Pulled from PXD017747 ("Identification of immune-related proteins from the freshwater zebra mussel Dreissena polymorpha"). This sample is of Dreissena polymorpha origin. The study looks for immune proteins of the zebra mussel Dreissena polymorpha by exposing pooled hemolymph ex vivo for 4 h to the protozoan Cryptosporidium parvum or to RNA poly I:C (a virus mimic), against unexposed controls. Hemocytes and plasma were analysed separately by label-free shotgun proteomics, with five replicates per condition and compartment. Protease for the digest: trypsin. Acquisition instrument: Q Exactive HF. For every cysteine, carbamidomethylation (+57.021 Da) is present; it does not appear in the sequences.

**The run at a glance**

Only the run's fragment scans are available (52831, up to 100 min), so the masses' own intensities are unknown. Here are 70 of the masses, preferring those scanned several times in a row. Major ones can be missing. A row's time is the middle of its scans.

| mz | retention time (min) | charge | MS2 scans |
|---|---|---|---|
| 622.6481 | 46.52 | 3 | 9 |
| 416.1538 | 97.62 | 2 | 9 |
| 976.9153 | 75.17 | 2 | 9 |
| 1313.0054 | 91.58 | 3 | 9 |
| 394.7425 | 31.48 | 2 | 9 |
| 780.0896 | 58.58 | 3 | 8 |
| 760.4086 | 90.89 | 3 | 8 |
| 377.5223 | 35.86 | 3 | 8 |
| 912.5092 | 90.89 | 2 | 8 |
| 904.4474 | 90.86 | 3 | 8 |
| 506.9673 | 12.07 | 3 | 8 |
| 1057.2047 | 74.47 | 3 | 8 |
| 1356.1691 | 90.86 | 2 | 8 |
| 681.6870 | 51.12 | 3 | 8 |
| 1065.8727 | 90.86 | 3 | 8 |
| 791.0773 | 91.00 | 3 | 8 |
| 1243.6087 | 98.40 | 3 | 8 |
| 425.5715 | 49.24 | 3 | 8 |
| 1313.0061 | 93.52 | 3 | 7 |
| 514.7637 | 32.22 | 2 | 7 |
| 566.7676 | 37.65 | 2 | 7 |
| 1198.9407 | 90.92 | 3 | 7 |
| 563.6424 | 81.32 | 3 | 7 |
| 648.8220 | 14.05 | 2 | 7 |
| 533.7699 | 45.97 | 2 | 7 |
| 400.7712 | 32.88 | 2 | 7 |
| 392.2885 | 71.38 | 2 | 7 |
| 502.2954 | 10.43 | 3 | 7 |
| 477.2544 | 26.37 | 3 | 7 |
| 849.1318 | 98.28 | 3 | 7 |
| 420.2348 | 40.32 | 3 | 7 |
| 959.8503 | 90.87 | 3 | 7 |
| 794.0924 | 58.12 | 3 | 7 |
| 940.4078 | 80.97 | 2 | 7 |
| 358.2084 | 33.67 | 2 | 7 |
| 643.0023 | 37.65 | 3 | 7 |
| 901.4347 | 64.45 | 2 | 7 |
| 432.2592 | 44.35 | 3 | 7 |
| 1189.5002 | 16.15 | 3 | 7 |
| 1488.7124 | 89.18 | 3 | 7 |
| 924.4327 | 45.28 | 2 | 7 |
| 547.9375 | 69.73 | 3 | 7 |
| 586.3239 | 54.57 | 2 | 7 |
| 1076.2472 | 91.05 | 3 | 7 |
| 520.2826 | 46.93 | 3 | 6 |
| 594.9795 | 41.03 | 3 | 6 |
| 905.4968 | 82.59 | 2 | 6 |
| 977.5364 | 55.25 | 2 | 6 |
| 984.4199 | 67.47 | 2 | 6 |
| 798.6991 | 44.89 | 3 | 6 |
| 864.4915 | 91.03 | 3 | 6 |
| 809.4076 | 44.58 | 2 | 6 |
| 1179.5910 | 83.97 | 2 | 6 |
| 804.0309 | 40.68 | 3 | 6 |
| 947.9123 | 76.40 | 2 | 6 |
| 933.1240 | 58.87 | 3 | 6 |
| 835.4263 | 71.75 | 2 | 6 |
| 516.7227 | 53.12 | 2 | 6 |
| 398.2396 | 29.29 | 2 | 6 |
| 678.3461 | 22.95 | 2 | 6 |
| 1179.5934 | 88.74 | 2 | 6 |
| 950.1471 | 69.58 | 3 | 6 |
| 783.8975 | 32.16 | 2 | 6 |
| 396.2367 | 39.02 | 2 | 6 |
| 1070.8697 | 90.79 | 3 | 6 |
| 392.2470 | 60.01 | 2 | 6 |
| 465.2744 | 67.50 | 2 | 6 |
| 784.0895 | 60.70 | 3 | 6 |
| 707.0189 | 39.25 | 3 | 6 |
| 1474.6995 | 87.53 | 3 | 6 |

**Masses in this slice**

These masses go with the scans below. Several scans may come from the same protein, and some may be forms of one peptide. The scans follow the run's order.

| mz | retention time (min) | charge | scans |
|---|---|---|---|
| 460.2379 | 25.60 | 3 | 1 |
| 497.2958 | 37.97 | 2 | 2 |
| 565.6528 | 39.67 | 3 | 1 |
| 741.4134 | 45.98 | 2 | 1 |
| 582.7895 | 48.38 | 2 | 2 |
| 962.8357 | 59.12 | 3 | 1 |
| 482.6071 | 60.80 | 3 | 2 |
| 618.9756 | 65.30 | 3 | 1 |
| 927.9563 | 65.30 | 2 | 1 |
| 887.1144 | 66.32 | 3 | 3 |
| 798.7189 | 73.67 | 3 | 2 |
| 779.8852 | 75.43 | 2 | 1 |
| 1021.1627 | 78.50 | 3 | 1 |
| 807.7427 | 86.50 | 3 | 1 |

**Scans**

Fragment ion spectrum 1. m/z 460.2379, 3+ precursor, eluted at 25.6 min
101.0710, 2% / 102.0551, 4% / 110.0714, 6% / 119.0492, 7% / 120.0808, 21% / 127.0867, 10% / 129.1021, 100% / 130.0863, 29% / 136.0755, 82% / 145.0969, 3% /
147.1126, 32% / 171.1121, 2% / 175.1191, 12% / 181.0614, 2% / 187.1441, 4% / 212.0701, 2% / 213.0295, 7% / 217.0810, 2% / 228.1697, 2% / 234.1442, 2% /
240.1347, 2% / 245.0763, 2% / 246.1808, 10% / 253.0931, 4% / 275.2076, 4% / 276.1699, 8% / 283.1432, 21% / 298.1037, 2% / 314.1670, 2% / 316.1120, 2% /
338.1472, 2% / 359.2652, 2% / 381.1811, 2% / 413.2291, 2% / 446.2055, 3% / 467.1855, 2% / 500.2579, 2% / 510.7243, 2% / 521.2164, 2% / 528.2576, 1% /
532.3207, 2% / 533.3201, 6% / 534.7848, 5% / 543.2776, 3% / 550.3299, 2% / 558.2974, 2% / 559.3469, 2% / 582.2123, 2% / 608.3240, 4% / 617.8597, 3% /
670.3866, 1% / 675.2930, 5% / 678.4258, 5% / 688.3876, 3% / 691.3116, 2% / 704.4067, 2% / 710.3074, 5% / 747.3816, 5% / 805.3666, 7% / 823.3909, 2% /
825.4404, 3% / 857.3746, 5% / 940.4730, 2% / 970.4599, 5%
Best match: YFKDHEAEIVK (prob. 99%)
From: Ras GTPase-activating-like protein IQGAP1 (DPMN_106592, A0A9D4K591)
Peaks accounted for: Imm-E (102.06), Imm-H (110.07), Imm-F (120.08), y1-H2O (129.10), y1-NH3 (130.09), Imm-Y (136.08), y1 (147.11), y2-H2O (228.17), y2 (246.18), int. DH (253.09), int. FK (276.17), a2 (283.14), int. HEA (338.15), y3 (359.27), y7²⁺ (413.23), b7²⁺ (446.21), int. HEAE (467.19), b8²⁺ (510.72), int. FKDH (528.26), y9²⁺ (534.78), y5 (559.35), y10²⁺ (608.32), y6-H2O (670.39), y6 (688.39), b5 (691.31), y7 (825.44), y8 (940.47)

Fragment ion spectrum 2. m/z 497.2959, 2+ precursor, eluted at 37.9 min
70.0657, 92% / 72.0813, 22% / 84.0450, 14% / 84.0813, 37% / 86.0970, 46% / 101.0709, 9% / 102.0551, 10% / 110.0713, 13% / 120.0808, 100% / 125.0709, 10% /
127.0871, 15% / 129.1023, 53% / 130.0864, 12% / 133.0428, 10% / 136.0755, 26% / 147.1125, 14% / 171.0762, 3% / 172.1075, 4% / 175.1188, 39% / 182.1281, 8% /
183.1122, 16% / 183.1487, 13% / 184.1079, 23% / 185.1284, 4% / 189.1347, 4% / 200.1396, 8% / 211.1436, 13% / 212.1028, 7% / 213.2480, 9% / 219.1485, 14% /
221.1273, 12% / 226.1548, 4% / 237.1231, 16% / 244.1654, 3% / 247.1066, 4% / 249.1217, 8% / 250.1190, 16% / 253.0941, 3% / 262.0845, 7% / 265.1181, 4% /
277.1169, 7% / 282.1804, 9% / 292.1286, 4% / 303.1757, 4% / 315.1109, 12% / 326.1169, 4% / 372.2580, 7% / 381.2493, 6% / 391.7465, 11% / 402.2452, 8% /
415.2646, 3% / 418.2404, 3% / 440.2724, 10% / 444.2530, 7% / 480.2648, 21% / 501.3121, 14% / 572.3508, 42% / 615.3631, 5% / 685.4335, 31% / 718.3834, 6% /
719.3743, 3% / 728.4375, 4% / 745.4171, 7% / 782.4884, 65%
Best match: NPPLAVVQR (prob. 99%)
From: Ras GTPase-activating-like protein IQGAP1 (DPMN_106592, A0A9D4K591)
Peaks accounted for: Imm-P (70.07), Imm-V (72.08), Imm-Q-NH3 (84.05), Imm-L/I (86.10), Imm-Q (101.07), y1 (175.12), int. PL-CO (183.15), a2 (184.11), int. LA (185.13), int. PL (211.14), b2 (212.10), int. PLA (282.18), b3-NH3 (292.13), y2 (303.18), int. PLAV (381.25), y7²⁺ (391.75), y3 (402.25), y8²⁺ (440.27), y4 (501.31), y5 (572.35), y6 (685.43), y7 (782.49)

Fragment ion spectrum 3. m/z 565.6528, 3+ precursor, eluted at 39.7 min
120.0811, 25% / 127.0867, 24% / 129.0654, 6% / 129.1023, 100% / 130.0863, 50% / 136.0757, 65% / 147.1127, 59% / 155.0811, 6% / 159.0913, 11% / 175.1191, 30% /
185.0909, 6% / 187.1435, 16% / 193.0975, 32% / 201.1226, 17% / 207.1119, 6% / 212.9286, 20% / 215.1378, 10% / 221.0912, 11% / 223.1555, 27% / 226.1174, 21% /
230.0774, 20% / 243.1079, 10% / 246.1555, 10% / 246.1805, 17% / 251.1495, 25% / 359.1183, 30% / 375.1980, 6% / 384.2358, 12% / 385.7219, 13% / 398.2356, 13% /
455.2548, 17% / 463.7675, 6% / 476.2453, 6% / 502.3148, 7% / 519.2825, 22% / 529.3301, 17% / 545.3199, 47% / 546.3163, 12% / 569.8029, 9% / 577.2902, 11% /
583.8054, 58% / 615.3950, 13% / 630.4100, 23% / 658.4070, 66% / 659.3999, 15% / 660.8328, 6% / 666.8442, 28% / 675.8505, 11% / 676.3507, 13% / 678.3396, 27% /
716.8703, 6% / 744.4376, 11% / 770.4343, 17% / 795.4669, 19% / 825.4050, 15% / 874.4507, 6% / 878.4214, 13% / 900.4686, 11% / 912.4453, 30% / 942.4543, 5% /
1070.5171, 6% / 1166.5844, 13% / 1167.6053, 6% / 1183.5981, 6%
Best match: GRLAFLHNQEPSVVK (prob. 90%)
From: Ras GTPase-activating-like protein IQGAP1 (DPMN_106592, A0A9D4K591)
Peaks accounted for: Imm-F (120.08), y1-H2O (129.10), y1-NH3 (130.09), y1 (147.11), y2 (246.18), b7²⁺ (398.24), b8²⁺ (455.25), b9²⁺ (519.28), y5 (529.33), b5 (545.32), b10²⁺ (583.81), a6 (630.41), b6 (658.41), b12-H2O²⁺ (666.84), b12²⁺ (675.85), y12-NH3²⁺ (676.35), b13-NH3²⁺ (716.87), b7 (795.47), y8 (900.47), b10 (1166.58)

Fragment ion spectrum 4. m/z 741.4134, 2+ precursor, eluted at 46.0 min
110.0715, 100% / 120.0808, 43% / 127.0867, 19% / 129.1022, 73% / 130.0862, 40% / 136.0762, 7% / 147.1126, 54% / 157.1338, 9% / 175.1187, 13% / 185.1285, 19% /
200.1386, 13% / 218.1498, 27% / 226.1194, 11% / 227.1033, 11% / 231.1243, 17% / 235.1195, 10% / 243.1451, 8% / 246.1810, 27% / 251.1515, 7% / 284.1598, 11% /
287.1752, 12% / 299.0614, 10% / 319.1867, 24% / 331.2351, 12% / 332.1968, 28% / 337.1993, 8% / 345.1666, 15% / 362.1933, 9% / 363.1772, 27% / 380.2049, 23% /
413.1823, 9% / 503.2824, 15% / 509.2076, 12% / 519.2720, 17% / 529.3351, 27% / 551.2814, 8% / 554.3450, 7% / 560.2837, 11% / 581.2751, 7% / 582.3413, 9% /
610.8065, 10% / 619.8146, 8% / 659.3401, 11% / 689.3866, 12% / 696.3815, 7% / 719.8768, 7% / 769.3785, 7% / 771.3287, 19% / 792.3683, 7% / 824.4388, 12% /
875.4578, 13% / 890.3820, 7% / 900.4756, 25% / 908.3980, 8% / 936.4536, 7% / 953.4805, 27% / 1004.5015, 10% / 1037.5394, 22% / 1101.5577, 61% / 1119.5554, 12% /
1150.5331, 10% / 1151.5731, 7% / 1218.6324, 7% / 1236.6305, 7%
Compared with scan 3, the neutral mass is about 213.12 Da lighter. Shared peaks include scan 3's y1, y2, y5 and y8. Shifted by that mass: scan 3's b5 to 332.20 (b3 here), b7 to 582.34 (b5 here), b10 to 953.48 (b8 here).
Best match: LAFLHNQEPSVVK (prob. 90%)
From: Ras GTPase-activating-like protein IQGAP1 (DPMN_106592, A0A9D4K591)
Peaks accounted for: Imm-H (110.07), Imm-F (120.08), y1-H2O (129.10), y1-NH3 (130.09), y1 (147.11), a2 (157.13), b2 (185.13), int. EP (227.10), y2 (246.18), int. LH (251.15), int. PSV (284.16), b3 (332.20), int. HNQE (509.21), y9²⁺ (519.27), y5 (529.34), a5 (554.35), b10-H2O²⁺ (560.28), b5 (582.34), b6 (696.38), b7 (824.44), y8 (900.48), b8-NH3 (936.45), b8 (953.48), y9 (1037.54), b10-H2O (1119.56), b11-H2O (1218.63), b11 (1236.63)

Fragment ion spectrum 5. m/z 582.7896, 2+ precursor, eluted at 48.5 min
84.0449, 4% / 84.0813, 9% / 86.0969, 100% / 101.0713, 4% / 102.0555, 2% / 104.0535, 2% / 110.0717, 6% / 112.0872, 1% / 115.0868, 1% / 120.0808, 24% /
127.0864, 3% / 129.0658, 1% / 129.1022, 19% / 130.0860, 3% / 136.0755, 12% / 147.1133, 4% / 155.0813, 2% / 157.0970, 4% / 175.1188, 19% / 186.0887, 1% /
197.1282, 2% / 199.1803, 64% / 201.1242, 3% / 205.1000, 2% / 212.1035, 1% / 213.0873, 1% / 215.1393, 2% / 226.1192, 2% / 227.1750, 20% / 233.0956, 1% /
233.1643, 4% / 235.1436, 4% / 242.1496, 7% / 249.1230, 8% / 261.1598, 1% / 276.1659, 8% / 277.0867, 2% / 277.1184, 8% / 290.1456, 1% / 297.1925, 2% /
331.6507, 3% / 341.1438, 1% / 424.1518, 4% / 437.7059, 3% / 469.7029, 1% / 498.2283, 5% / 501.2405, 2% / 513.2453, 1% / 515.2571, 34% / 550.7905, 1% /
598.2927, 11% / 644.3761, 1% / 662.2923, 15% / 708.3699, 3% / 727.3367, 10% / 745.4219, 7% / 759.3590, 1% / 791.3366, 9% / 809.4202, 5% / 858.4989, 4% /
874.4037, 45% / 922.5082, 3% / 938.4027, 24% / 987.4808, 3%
Best match: LIFEM(ox)PQDR (prob. 99%)
From: Ras GTPase-activating-like protein IQGAP1 (DPMN_106592, A0A9D4K591)
Peaks accounted for: Imm-E-H2O (84.04), Imm-L/I (86.10), Imm-Q (101.07), Imm-E (102.06), Imm-M (104.05), Imm-R-NH3 (112.09), Imm-F (120.08), y1 (175.12), a2 (199.18), int. PQ (226.12), b2 (227.18), int. IF-CO (233.16), int. FE-CO (249.12), int. IF (261.16), int. EM(ox) (277.09), int. FE (277.12), y2 (290.15), y5²⁺ (331.65), int. PQD (341.14), int. FEM(ox) (424.15), y7-CH4SO²⁺ (437.71), y7²⁺ (469.70), y4-NH3 (498.23), y4 (515.26), prec-CH4SO²⁺ (550.79), y5-CH4SO (598.29), y5 (662.29), y6-CH4SO (727.34), y6 (791.34), y7-CH4SO (874.40), y7 (938.40)

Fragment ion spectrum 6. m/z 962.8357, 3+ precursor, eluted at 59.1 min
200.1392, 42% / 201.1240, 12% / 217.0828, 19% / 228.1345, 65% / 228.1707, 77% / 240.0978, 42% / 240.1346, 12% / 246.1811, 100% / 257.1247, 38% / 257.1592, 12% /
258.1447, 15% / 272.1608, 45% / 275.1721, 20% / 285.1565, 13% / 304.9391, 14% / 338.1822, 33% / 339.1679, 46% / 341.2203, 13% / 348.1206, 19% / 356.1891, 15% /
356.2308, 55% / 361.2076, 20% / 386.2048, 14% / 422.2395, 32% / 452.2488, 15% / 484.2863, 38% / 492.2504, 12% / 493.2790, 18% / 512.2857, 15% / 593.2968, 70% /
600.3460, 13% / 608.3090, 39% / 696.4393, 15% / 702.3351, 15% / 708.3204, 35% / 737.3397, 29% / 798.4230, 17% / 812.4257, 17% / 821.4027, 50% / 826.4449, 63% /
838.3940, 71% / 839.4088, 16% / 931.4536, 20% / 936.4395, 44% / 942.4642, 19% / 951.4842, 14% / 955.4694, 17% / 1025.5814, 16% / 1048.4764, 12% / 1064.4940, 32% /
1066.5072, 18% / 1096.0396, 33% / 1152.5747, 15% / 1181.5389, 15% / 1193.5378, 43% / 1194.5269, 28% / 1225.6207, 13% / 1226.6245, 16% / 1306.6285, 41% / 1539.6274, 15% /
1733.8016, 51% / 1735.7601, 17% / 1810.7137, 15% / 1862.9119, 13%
Best match: VKQQVISEIKGNQQLEQDLDTMDVK (prob. 99%)
From: Ras GTPase-activating-like protein IQGAP1 (DPMN_106592, A0A9D4K591)
Peaks accounted for: int. QV-CO (200.14), int. IS (201.12), int. SE (217.08), int. QV (228.13), b2 (228.17), y2 (246.18), int. QQ (257.12), int. KQ (257.16), int. QVI (341.22), int. DTM (348.12), b3 (356.23), y3 (361.21), b4 (484.29), y4 (492.25), y5 (593.30), b6 (696.44), y6 (708.32), y7 (821.40), y16²⁺ (931.45), y8 (936.44), y9 (1064.49), y19²⁺ (1096.04), y20²⁺ (1152.57), y10 (1193.54), y11 (1306.63), y15 (1733.80)

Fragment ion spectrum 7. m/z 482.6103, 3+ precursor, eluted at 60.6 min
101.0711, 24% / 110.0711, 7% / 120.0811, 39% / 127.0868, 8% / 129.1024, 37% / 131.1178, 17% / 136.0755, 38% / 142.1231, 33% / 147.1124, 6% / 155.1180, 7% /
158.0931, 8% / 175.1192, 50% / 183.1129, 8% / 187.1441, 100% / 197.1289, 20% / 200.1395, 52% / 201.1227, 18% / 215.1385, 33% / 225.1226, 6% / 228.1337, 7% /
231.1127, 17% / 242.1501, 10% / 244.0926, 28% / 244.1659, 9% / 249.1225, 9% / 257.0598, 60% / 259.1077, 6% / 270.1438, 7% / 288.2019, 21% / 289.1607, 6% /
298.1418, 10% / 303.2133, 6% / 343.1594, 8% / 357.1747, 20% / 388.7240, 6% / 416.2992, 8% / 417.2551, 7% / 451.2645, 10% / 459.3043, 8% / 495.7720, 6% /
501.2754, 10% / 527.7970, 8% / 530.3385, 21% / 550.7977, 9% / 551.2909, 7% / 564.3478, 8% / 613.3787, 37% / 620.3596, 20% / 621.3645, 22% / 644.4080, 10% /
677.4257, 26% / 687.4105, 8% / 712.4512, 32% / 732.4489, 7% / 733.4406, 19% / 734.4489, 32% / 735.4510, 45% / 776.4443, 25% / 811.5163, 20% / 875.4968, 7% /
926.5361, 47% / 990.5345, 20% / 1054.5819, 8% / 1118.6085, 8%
Best match: ITLQDVVM(ox)LNRK (prob. 99%)
From: Ras GTPase-activating-like protein IQGAP1 (DPMN_106592, A0A9D4K591)
Peaks accounted for: Imm-Q (101.07), y1-H2O (129.10), y1 (147.11), a2 (187.14), b2-H2O (197.13), b2 (215.14), y2 (303.21), int. QDV (343.16), int. LQD (357.17), y6²⁺ (388.72), y3 (417.26), y8²⁺ (495.77), y4 (530.34), y9-H2O²⁺ (550.80), y9-NH3²⁺ (551.29), y5-CH4SO (613.38), y6 (776.44), y7-CH4SO (811.52), y8-CH4SO (926.54), y8 (990.53)

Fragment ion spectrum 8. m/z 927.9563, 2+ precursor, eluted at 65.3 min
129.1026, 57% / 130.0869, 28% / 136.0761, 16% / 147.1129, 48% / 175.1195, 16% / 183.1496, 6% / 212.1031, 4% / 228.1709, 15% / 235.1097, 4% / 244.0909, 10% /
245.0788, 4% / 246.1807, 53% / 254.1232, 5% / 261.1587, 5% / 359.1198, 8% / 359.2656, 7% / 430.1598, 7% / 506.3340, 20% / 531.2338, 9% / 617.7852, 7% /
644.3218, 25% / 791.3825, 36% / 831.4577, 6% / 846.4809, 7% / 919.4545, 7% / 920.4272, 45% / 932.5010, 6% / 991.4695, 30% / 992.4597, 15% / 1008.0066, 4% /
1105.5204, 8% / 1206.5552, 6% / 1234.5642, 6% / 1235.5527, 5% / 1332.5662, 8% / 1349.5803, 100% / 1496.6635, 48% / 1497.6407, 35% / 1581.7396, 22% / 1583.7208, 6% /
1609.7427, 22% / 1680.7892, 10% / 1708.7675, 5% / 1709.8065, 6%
Best match: NREMLFEANEDFIVK (prob. 99%)
From: Ras GTPase-activating-like protein IQGAP1 (DPMN_106592, A0A9D4K591)
Peaks accounted for: y1-H2O (129.10), y1-NH3 (130.09), y1 (147.11), y2-H2O (228.17), int. NE (244.09), int. ED (245.08), y2 (246.18), b2-NH3 (254.12), int. LF (261.16), int. NED (359.12), y3 (359.27), int. ANED (430.16), y4 (506.33), b4 (531.23), b10²⁺ (617.79), b5 (644.32), b6 (791.38), prec-NH3²⁺ (919.45), b7 (920.43), b8 (991.47), b9 (1105.52), a10 (1206.56), b10 (1234.56), b11-NH3 (1332.57), b11 (1349.58), b12 (1496.66), a13 (1581.74), b13 (1609.74), b14 (1708.77)

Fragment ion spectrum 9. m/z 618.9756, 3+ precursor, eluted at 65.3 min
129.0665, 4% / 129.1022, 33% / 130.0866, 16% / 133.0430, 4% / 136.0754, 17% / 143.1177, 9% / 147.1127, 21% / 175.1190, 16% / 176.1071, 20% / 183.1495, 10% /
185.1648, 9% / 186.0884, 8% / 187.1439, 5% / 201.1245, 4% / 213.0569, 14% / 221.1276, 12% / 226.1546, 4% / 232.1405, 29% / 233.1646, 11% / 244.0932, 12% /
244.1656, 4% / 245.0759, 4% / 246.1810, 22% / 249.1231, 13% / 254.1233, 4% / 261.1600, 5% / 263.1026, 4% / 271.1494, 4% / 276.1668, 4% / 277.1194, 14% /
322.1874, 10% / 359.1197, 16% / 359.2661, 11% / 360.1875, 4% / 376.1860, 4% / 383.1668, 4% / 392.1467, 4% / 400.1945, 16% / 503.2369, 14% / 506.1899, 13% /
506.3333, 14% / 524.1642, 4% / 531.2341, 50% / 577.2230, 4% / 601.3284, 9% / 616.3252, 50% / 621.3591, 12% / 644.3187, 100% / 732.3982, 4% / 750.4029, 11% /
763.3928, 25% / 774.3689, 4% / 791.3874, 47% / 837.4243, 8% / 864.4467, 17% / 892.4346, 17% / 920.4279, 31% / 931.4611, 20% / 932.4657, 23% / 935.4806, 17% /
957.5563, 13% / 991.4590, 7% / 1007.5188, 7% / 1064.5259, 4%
The same neutral mass as scan 8, in a different charge state and at about the same time. The peaks in common include scan 8's b5, b6, b7, b8, y1, y2, y3 and y4.
Best match: NREMLFEANEDFIVK (prob. 99%)
From: Ras GTPase-activating-like protein IQGAP1 (DPMN_106592, A0A9D4K591)
Peaks accounted for: y1-H2O (129.10), y1-NH3 (130.09), y1 (147.11), int. AN (186.09), int. LF-CO (233.16), int. NE (244.09), int. ED (245.08), y2 (246.18), int. FE-CO (249.12), b2-NH3 (254.12), int. LF (261.16), int. DF (263.10), b2 (271.15), int. FE (277.12), int. NED (359.12), y3 (359.27), int. DFI (376.19), b3-NH3 (383.17), int. EDF (392.15), b3 (400.19), a4 (503.24), int. NEDF (506.19), y4 (506.33), b4 (531.23), a5 (616.33), y5 (621.36), b5 (644.32), y6-H2O (732.40), y6 (750.40), a6 (763.39), b6 (791.39), y7 (864.45), a7 (892.43), b7 (920.43), y8 (935.48), b8 (991.46), y9 (1064.53)

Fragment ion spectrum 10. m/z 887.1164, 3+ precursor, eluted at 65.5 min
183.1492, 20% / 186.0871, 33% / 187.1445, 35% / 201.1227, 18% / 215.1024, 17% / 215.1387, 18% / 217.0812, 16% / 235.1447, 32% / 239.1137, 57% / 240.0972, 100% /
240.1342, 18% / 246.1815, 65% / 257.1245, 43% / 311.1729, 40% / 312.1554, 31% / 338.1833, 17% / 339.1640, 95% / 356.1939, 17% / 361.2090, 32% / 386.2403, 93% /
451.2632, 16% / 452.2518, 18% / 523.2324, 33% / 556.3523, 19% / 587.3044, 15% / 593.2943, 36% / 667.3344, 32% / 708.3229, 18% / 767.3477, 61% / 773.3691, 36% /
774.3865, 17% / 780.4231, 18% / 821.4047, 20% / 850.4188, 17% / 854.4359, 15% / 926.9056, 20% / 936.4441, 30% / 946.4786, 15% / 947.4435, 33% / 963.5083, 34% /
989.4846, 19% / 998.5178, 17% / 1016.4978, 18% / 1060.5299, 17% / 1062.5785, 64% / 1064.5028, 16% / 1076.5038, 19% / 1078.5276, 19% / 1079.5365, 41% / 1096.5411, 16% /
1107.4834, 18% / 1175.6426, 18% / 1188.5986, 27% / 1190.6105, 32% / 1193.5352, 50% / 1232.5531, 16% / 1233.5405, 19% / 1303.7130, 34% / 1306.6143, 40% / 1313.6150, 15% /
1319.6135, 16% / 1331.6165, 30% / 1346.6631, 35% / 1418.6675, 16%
Relative to scan 6, the neutral mass is about 227.16 Da lighter. Shared peaks include that scan's y3, y5, y6, y7, y8, y9, y10 and y11. Moved by the same mass: that scan's b4 to 257.12 (b2 here).
Best match: QQVISEIKGNQQLEQDLDTMDVK (prob. 99%)
From: Ras GTPase-activating-like protein IQGAP1 (DPMN_106592, A0A9D4K591)
Peaks accounted for: b2-H2O (239.11), b2-NH3 (240.10), y2 (246.18), b2 (257.12), b3-H2O (338.18), b3-NH3 (339.16), b3 (356.19), y3 (361.21), b4-H2O (451.26), b4-NH3 (452.25), y5 (593.29), b6-H2O (667.33), y6 (708.32), y13-NH3²⁺ (773.37), b7-H2O (780.42), y7 (821.40), y8 (936.44), y9 (1064.50), y10 (1193.54), y11 (1306.61)
Further peaks fit a co-eluting peptide: HAGQEPFPTIYVDGADGQNFEPAAK (3+, m/z 887.08): y4 (386.24), b7 (767.35), y10 (1076.50), b10 (1078.53)

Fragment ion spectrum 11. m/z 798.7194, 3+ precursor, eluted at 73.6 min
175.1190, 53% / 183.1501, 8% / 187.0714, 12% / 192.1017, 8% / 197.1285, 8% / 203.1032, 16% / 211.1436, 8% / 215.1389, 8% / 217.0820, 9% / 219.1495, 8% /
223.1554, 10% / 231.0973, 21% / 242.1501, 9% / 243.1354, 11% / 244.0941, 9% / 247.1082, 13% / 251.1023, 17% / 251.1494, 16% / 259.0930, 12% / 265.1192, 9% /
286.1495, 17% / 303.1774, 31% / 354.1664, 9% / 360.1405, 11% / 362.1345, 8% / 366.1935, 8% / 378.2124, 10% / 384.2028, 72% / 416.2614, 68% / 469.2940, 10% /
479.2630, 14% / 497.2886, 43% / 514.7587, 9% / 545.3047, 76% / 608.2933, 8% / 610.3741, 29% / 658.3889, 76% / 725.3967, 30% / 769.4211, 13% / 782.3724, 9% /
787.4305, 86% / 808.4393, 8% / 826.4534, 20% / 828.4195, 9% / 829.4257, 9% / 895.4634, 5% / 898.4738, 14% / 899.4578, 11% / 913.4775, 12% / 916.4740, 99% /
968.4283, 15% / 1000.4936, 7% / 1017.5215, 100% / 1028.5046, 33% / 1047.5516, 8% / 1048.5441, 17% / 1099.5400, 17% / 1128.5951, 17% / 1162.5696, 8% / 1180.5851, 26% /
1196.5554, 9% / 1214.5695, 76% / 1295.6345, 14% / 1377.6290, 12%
Best match: FVHLLDTSDADYTEELELQR (prob. 99%)
From: Ras GTPase-activating-like protein IQGAP1 (DPMN_106592, A0A9D4K591)
Peaks accounted for: y1 (175.12), int. DA (187.07), int. TE-CO (203.10), int. EL-CO (215.14), int. DT (217.08), a2 (219.15), int. HL-CO (223.16), int. TE (231.10), int. LQ (242.15), int. EL (243.14), int. YT-H2O (247.11), int. HL (251.15), int. EE (259.09), int. YT (265.12), y2-NH3 (286.15), y2 (303.18), int. TEE (360.14), b3-H2O (366.19), b3 (384.20), y3 (416.26), a4 (469.29), int. HLLD (479.26), b4 (497.29), b9²⁺ (514.76), y4 (545.30), b5 (610.37), y5 (658.39), b6 (725.40), y6-H2O (769.42), y6 (787.43), b7-H2O (808.44), b7 (826.45), b8-H2O (895.46), b8 (913.48), y7 (916.47), y8-NH3 (1000.49), y8 (1017.52), b9 (1028.50), b10 (1099.54), y9-H2O (1162.57), y9 (1180.59), b11-H2O (1196.56), b11 (1214.57), b12 (1377.63)

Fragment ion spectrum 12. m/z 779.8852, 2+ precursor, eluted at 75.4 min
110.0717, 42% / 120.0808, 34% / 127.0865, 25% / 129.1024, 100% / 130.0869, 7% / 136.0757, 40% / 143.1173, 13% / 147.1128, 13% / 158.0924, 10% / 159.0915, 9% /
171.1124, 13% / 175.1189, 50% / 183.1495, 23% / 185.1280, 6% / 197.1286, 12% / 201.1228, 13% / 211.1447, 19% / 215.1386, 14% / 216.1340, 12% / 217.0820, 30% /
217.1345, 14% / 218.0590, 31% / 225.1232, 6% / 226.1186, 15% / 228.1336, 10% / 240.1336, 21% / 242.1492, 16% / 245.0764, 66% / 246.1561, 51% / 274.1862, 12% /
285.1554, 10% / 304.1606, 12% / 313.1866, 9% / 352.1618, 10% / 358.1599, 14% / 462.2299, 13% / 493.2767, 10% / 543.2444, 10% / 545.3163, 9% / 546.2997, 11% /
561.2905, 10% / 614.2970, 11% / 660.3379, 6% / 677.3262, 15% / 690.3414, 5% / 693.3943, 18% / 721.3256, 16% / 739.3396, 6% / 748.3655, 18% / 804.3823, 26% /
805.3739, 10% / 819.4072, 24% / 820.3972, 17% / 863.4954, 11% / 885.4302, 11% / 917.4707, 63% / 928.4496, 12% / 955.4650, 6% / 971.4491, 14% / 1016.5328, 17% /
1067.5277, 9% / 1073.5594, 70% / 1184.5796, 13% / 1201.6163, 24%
Best match: DEIQGVLNEVTDAR (prob. 90%)
From: Ras GTPase-activating-like protein IQGAP1 (DPMN_106592, A0A9D4K591)
Peaks accounted for: y1-NH3 (158.09), y1 (175.12), a2 (217.08), b2 (245.08), y2 (246.16), int. QGV (285.16), b3 (358.16), y4 (462.23), b5 (543.24), y6 (690.34), y7 (804.38), y8 (917.47), y9 (1016.53), y10 (1073.56), y11-NH3 (1184.58), y11 (1201.62)

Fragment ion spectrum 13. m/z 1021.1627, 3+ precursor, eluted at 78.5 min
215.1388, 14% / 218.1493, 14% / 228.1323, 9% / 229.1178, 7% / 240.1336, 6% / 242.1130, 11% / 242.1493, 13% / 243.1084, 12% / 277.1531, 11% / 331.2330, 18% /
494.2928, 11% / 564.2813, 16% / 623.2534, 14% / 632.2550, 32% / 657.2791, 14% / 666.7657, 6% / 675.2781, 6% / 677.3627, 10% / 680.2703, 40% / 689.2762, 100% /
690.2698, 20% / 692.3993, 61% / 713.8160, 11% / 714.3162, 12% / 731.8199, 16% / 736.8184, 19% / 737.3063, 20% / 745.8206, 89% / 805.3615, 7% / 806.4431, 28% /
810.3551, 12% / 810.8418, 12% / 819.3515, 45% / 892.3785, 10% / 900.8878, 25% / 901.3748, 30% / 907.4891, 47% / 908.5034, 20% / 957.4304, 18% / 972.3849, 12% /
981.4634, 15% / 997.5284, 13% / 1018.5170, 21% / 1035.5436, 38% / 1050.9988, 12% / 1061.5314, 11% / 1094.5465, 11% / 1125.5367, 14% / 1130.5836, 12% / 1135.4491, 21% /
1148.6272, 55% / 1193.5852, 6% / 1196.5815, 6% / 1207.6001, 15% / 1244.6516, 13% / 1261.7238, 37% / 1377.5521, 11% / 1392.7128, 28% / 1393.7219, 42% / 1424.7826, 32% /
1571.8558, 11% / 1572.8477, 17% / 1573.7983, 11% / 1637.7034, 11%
Best match: ESHDRM(ox)EAYQNLFYLLQTNPTYLAK (prob. 99%)
From: Ras GTPase-activating-like protein IQGAP1 (DPMN_106592, A0A9D4K591)
Peaks accounted for: y2 (218.15), int. NL (228.13), int. LQ (242.15), int. QN (243.11), int. YL (277.15), y3 (331.23), y4 (494.29), b10-H2O²⁺ (623.25), b10²⁺ (632.26), b11-H2O²⁺ (680.27), b11²⁺ (689.28), y6 (692.40), b12-H2O²⁺ (736.82), b12-NH3²⁺ (737.31), b12²⁺ (745.82), y7 (806.44), b13-H2O²⁺ (810.36), b13-NH3²⁺ (810.84), b13²⁺ (819.35), b14-NH3²⁺ (892.38), b14²⁺ (900.89), y8 (907.49), b15²⁺ (957.43), b8 (972.38), y9-NH3 (1018.52), y9 (1035.54), b9 (1135.45), y10 (1148.63), y11 (1261.72), b11 (1377.55), y12 (1424.78), y13 (1571.86), y13+i (1572.85), b13 (1637.70)

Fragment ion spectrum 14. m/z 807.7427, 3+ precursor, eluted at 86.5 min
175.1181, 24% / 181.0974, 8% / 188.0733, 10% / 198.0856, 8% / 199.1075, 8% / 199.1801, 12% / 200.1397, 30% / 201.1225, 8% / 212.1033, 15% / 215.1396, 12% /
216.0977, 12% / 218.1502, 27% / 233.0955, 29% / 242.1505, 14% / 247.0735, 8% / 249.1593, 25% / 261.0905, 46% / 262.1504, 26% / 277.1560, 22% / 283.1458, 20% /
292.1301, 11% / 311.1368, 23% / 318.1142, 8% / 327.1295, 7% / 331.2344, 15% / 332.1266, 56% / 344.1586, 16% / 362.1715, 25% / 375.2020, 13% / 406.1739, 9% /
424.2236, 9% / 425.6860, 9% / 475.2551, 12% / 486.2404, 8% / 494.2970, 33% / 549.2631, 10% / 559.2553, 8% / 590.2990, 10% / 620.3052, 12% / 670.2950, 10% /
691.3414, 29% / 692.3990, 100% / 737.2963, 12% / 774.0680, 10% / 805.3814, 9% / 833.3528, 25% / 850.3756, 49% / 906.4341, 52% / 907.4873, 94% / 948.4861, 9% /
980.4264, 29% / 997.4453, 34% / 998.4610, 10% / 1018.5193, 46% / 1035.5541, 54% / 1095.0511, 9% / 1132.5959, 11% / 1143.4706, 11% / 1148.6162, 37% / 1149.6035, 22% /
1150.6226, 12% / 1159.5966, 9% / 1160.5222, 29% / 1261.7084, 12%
Against scan 13, this peptide measures about 640.26 Da lighter. Recurring here: that scan's y2, y3, y4, y6, y8, y9 and y11. Moved by the same mass: that scan's b8 to 332.13 (b3 here), b11 to 737.30 (b6 here), b13 to 997.45 (b8 here).
Best match: MEAYQNLFYLLQTNPTYLAK (prob. 99%)
From: Ras GTPase-activating-like protein IQGAP1 (DPMN_106592, A0A9D4K591)
Peaks accounted for: int. PT-H2O (181.10), int. TN-H2O (198.09), int. PT (199.11), y2-H2O (200.14), y2-NH3 (201.12), int. NP (212.10), int. TN (216.10), y2 (218.15), a2 (233.10), int. LQ (242.15), int. YL-CO (249.16), b2 (261.09), int. YL (277.16), int. FY-CO (283.15), int. YQ (292.13), int. FY (311.14), y3 (331.23), b3 (332.13), int. QTN (344.16), int. PTY (362.17), int. NLF (375.20), int. YQN (406.17), int. LFY (424.22), int. PTYL (475.26), y4 (494.30), y6 (692.40), b6 (737.30), b7-NH3 (833.35), b7 (850.38), y8 (907.49), b8-NH3 (980.43), b8 (997.45), y9-NH3 (1018.52), y9 (1035.55), b9-NH3 (1143.47), y11 (1261.71)

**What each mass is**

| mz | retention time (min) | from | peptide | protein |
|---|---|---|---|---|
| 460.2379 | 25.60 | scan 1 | YFKDHEAEIVK | Ras GTPase-activating-like protein IQGAP1 (A0A9D4K591) |
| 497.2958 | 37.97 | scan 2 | NPPLAVVQR | Ras GTPase-activating-like protein IQGAP1 (A0A9D4K591) |
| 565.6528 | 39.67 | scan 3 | GRLAFLHNQEPSVVK | Ras GTPase-activating-like protein IQGAP1 (A0A9D4K591) |
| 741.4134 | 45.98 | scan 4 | LAFLHNQEPSVVK | Ras GTPase-activating-like protein IQGAP1 (A0A9D4K591) |
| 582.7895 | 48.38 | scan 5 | LIFEM(ox)PQDR | Ras GTPase-activating-like protein IQGAP1 (A0A9D4K591) |
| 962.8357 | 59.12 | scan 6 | VKQQVISEIKGNQQLEQDLDTMDVK | Ras GTPase-activating-like protein IQGAP1 (A0A9D4K591) |
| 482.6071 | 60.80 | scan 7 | ITLQDVVM(ox)LNRK | Ras GTPase-activating-like protein IQGAP1 (A0A9D4K591) |
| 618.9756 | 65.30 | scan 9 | NREMLFEANEDFIVK | Ras GTPase-activating-like protein IQGAP1 (A0A9D4K591) |
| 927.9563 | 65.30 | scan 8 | NREMLFEANEDFIVK | Ras GTPase-activating-like protein IQGAP1 (A0A9D4K591) |
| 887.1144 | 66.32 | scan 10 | QQVISEIKGNQQLEQDLDTMDVK | Ras GTPase-activating-like protein IQGAP1 (A0A9D4K591) |
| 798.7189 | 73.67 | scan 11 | FVHLLDTSDADYTEELELQR | Ras GTPase-activating-like protein IQGAP1 (A0A9D4K591) |
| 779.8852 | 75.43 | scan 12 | DEIQGVLNEVTDAR | Ras GTPase-activating-like protein IQGAP1 (A0A9D4K591) |
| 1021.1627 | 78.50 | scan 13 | ESHDRM(ox)EAYQNLFYLLQTNPTYLAK | Ras GTPase-activating-like protein IQGAP1 (A0A9D4K591) |
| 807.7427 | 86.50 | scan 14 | MEAYQNLFYLLQTNPTYLAK | Ras GTPase-activating-like protein IQGAP1 (A0A9D4K591) |

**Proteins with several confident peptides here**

- Scans 1, 2, 3, 4, 5, 6, 7, 8, 9, 10, 11, 12, 13 and 14: 13 peptides of Ras GTPase-activating-like protein IQGAP1 (DPMN_106592, A0A9D4K591). These scans cover residues 845-873, 889-903, 953-963, 985-1038, 1047-1058 and 1086-1119 of its 1609 residues.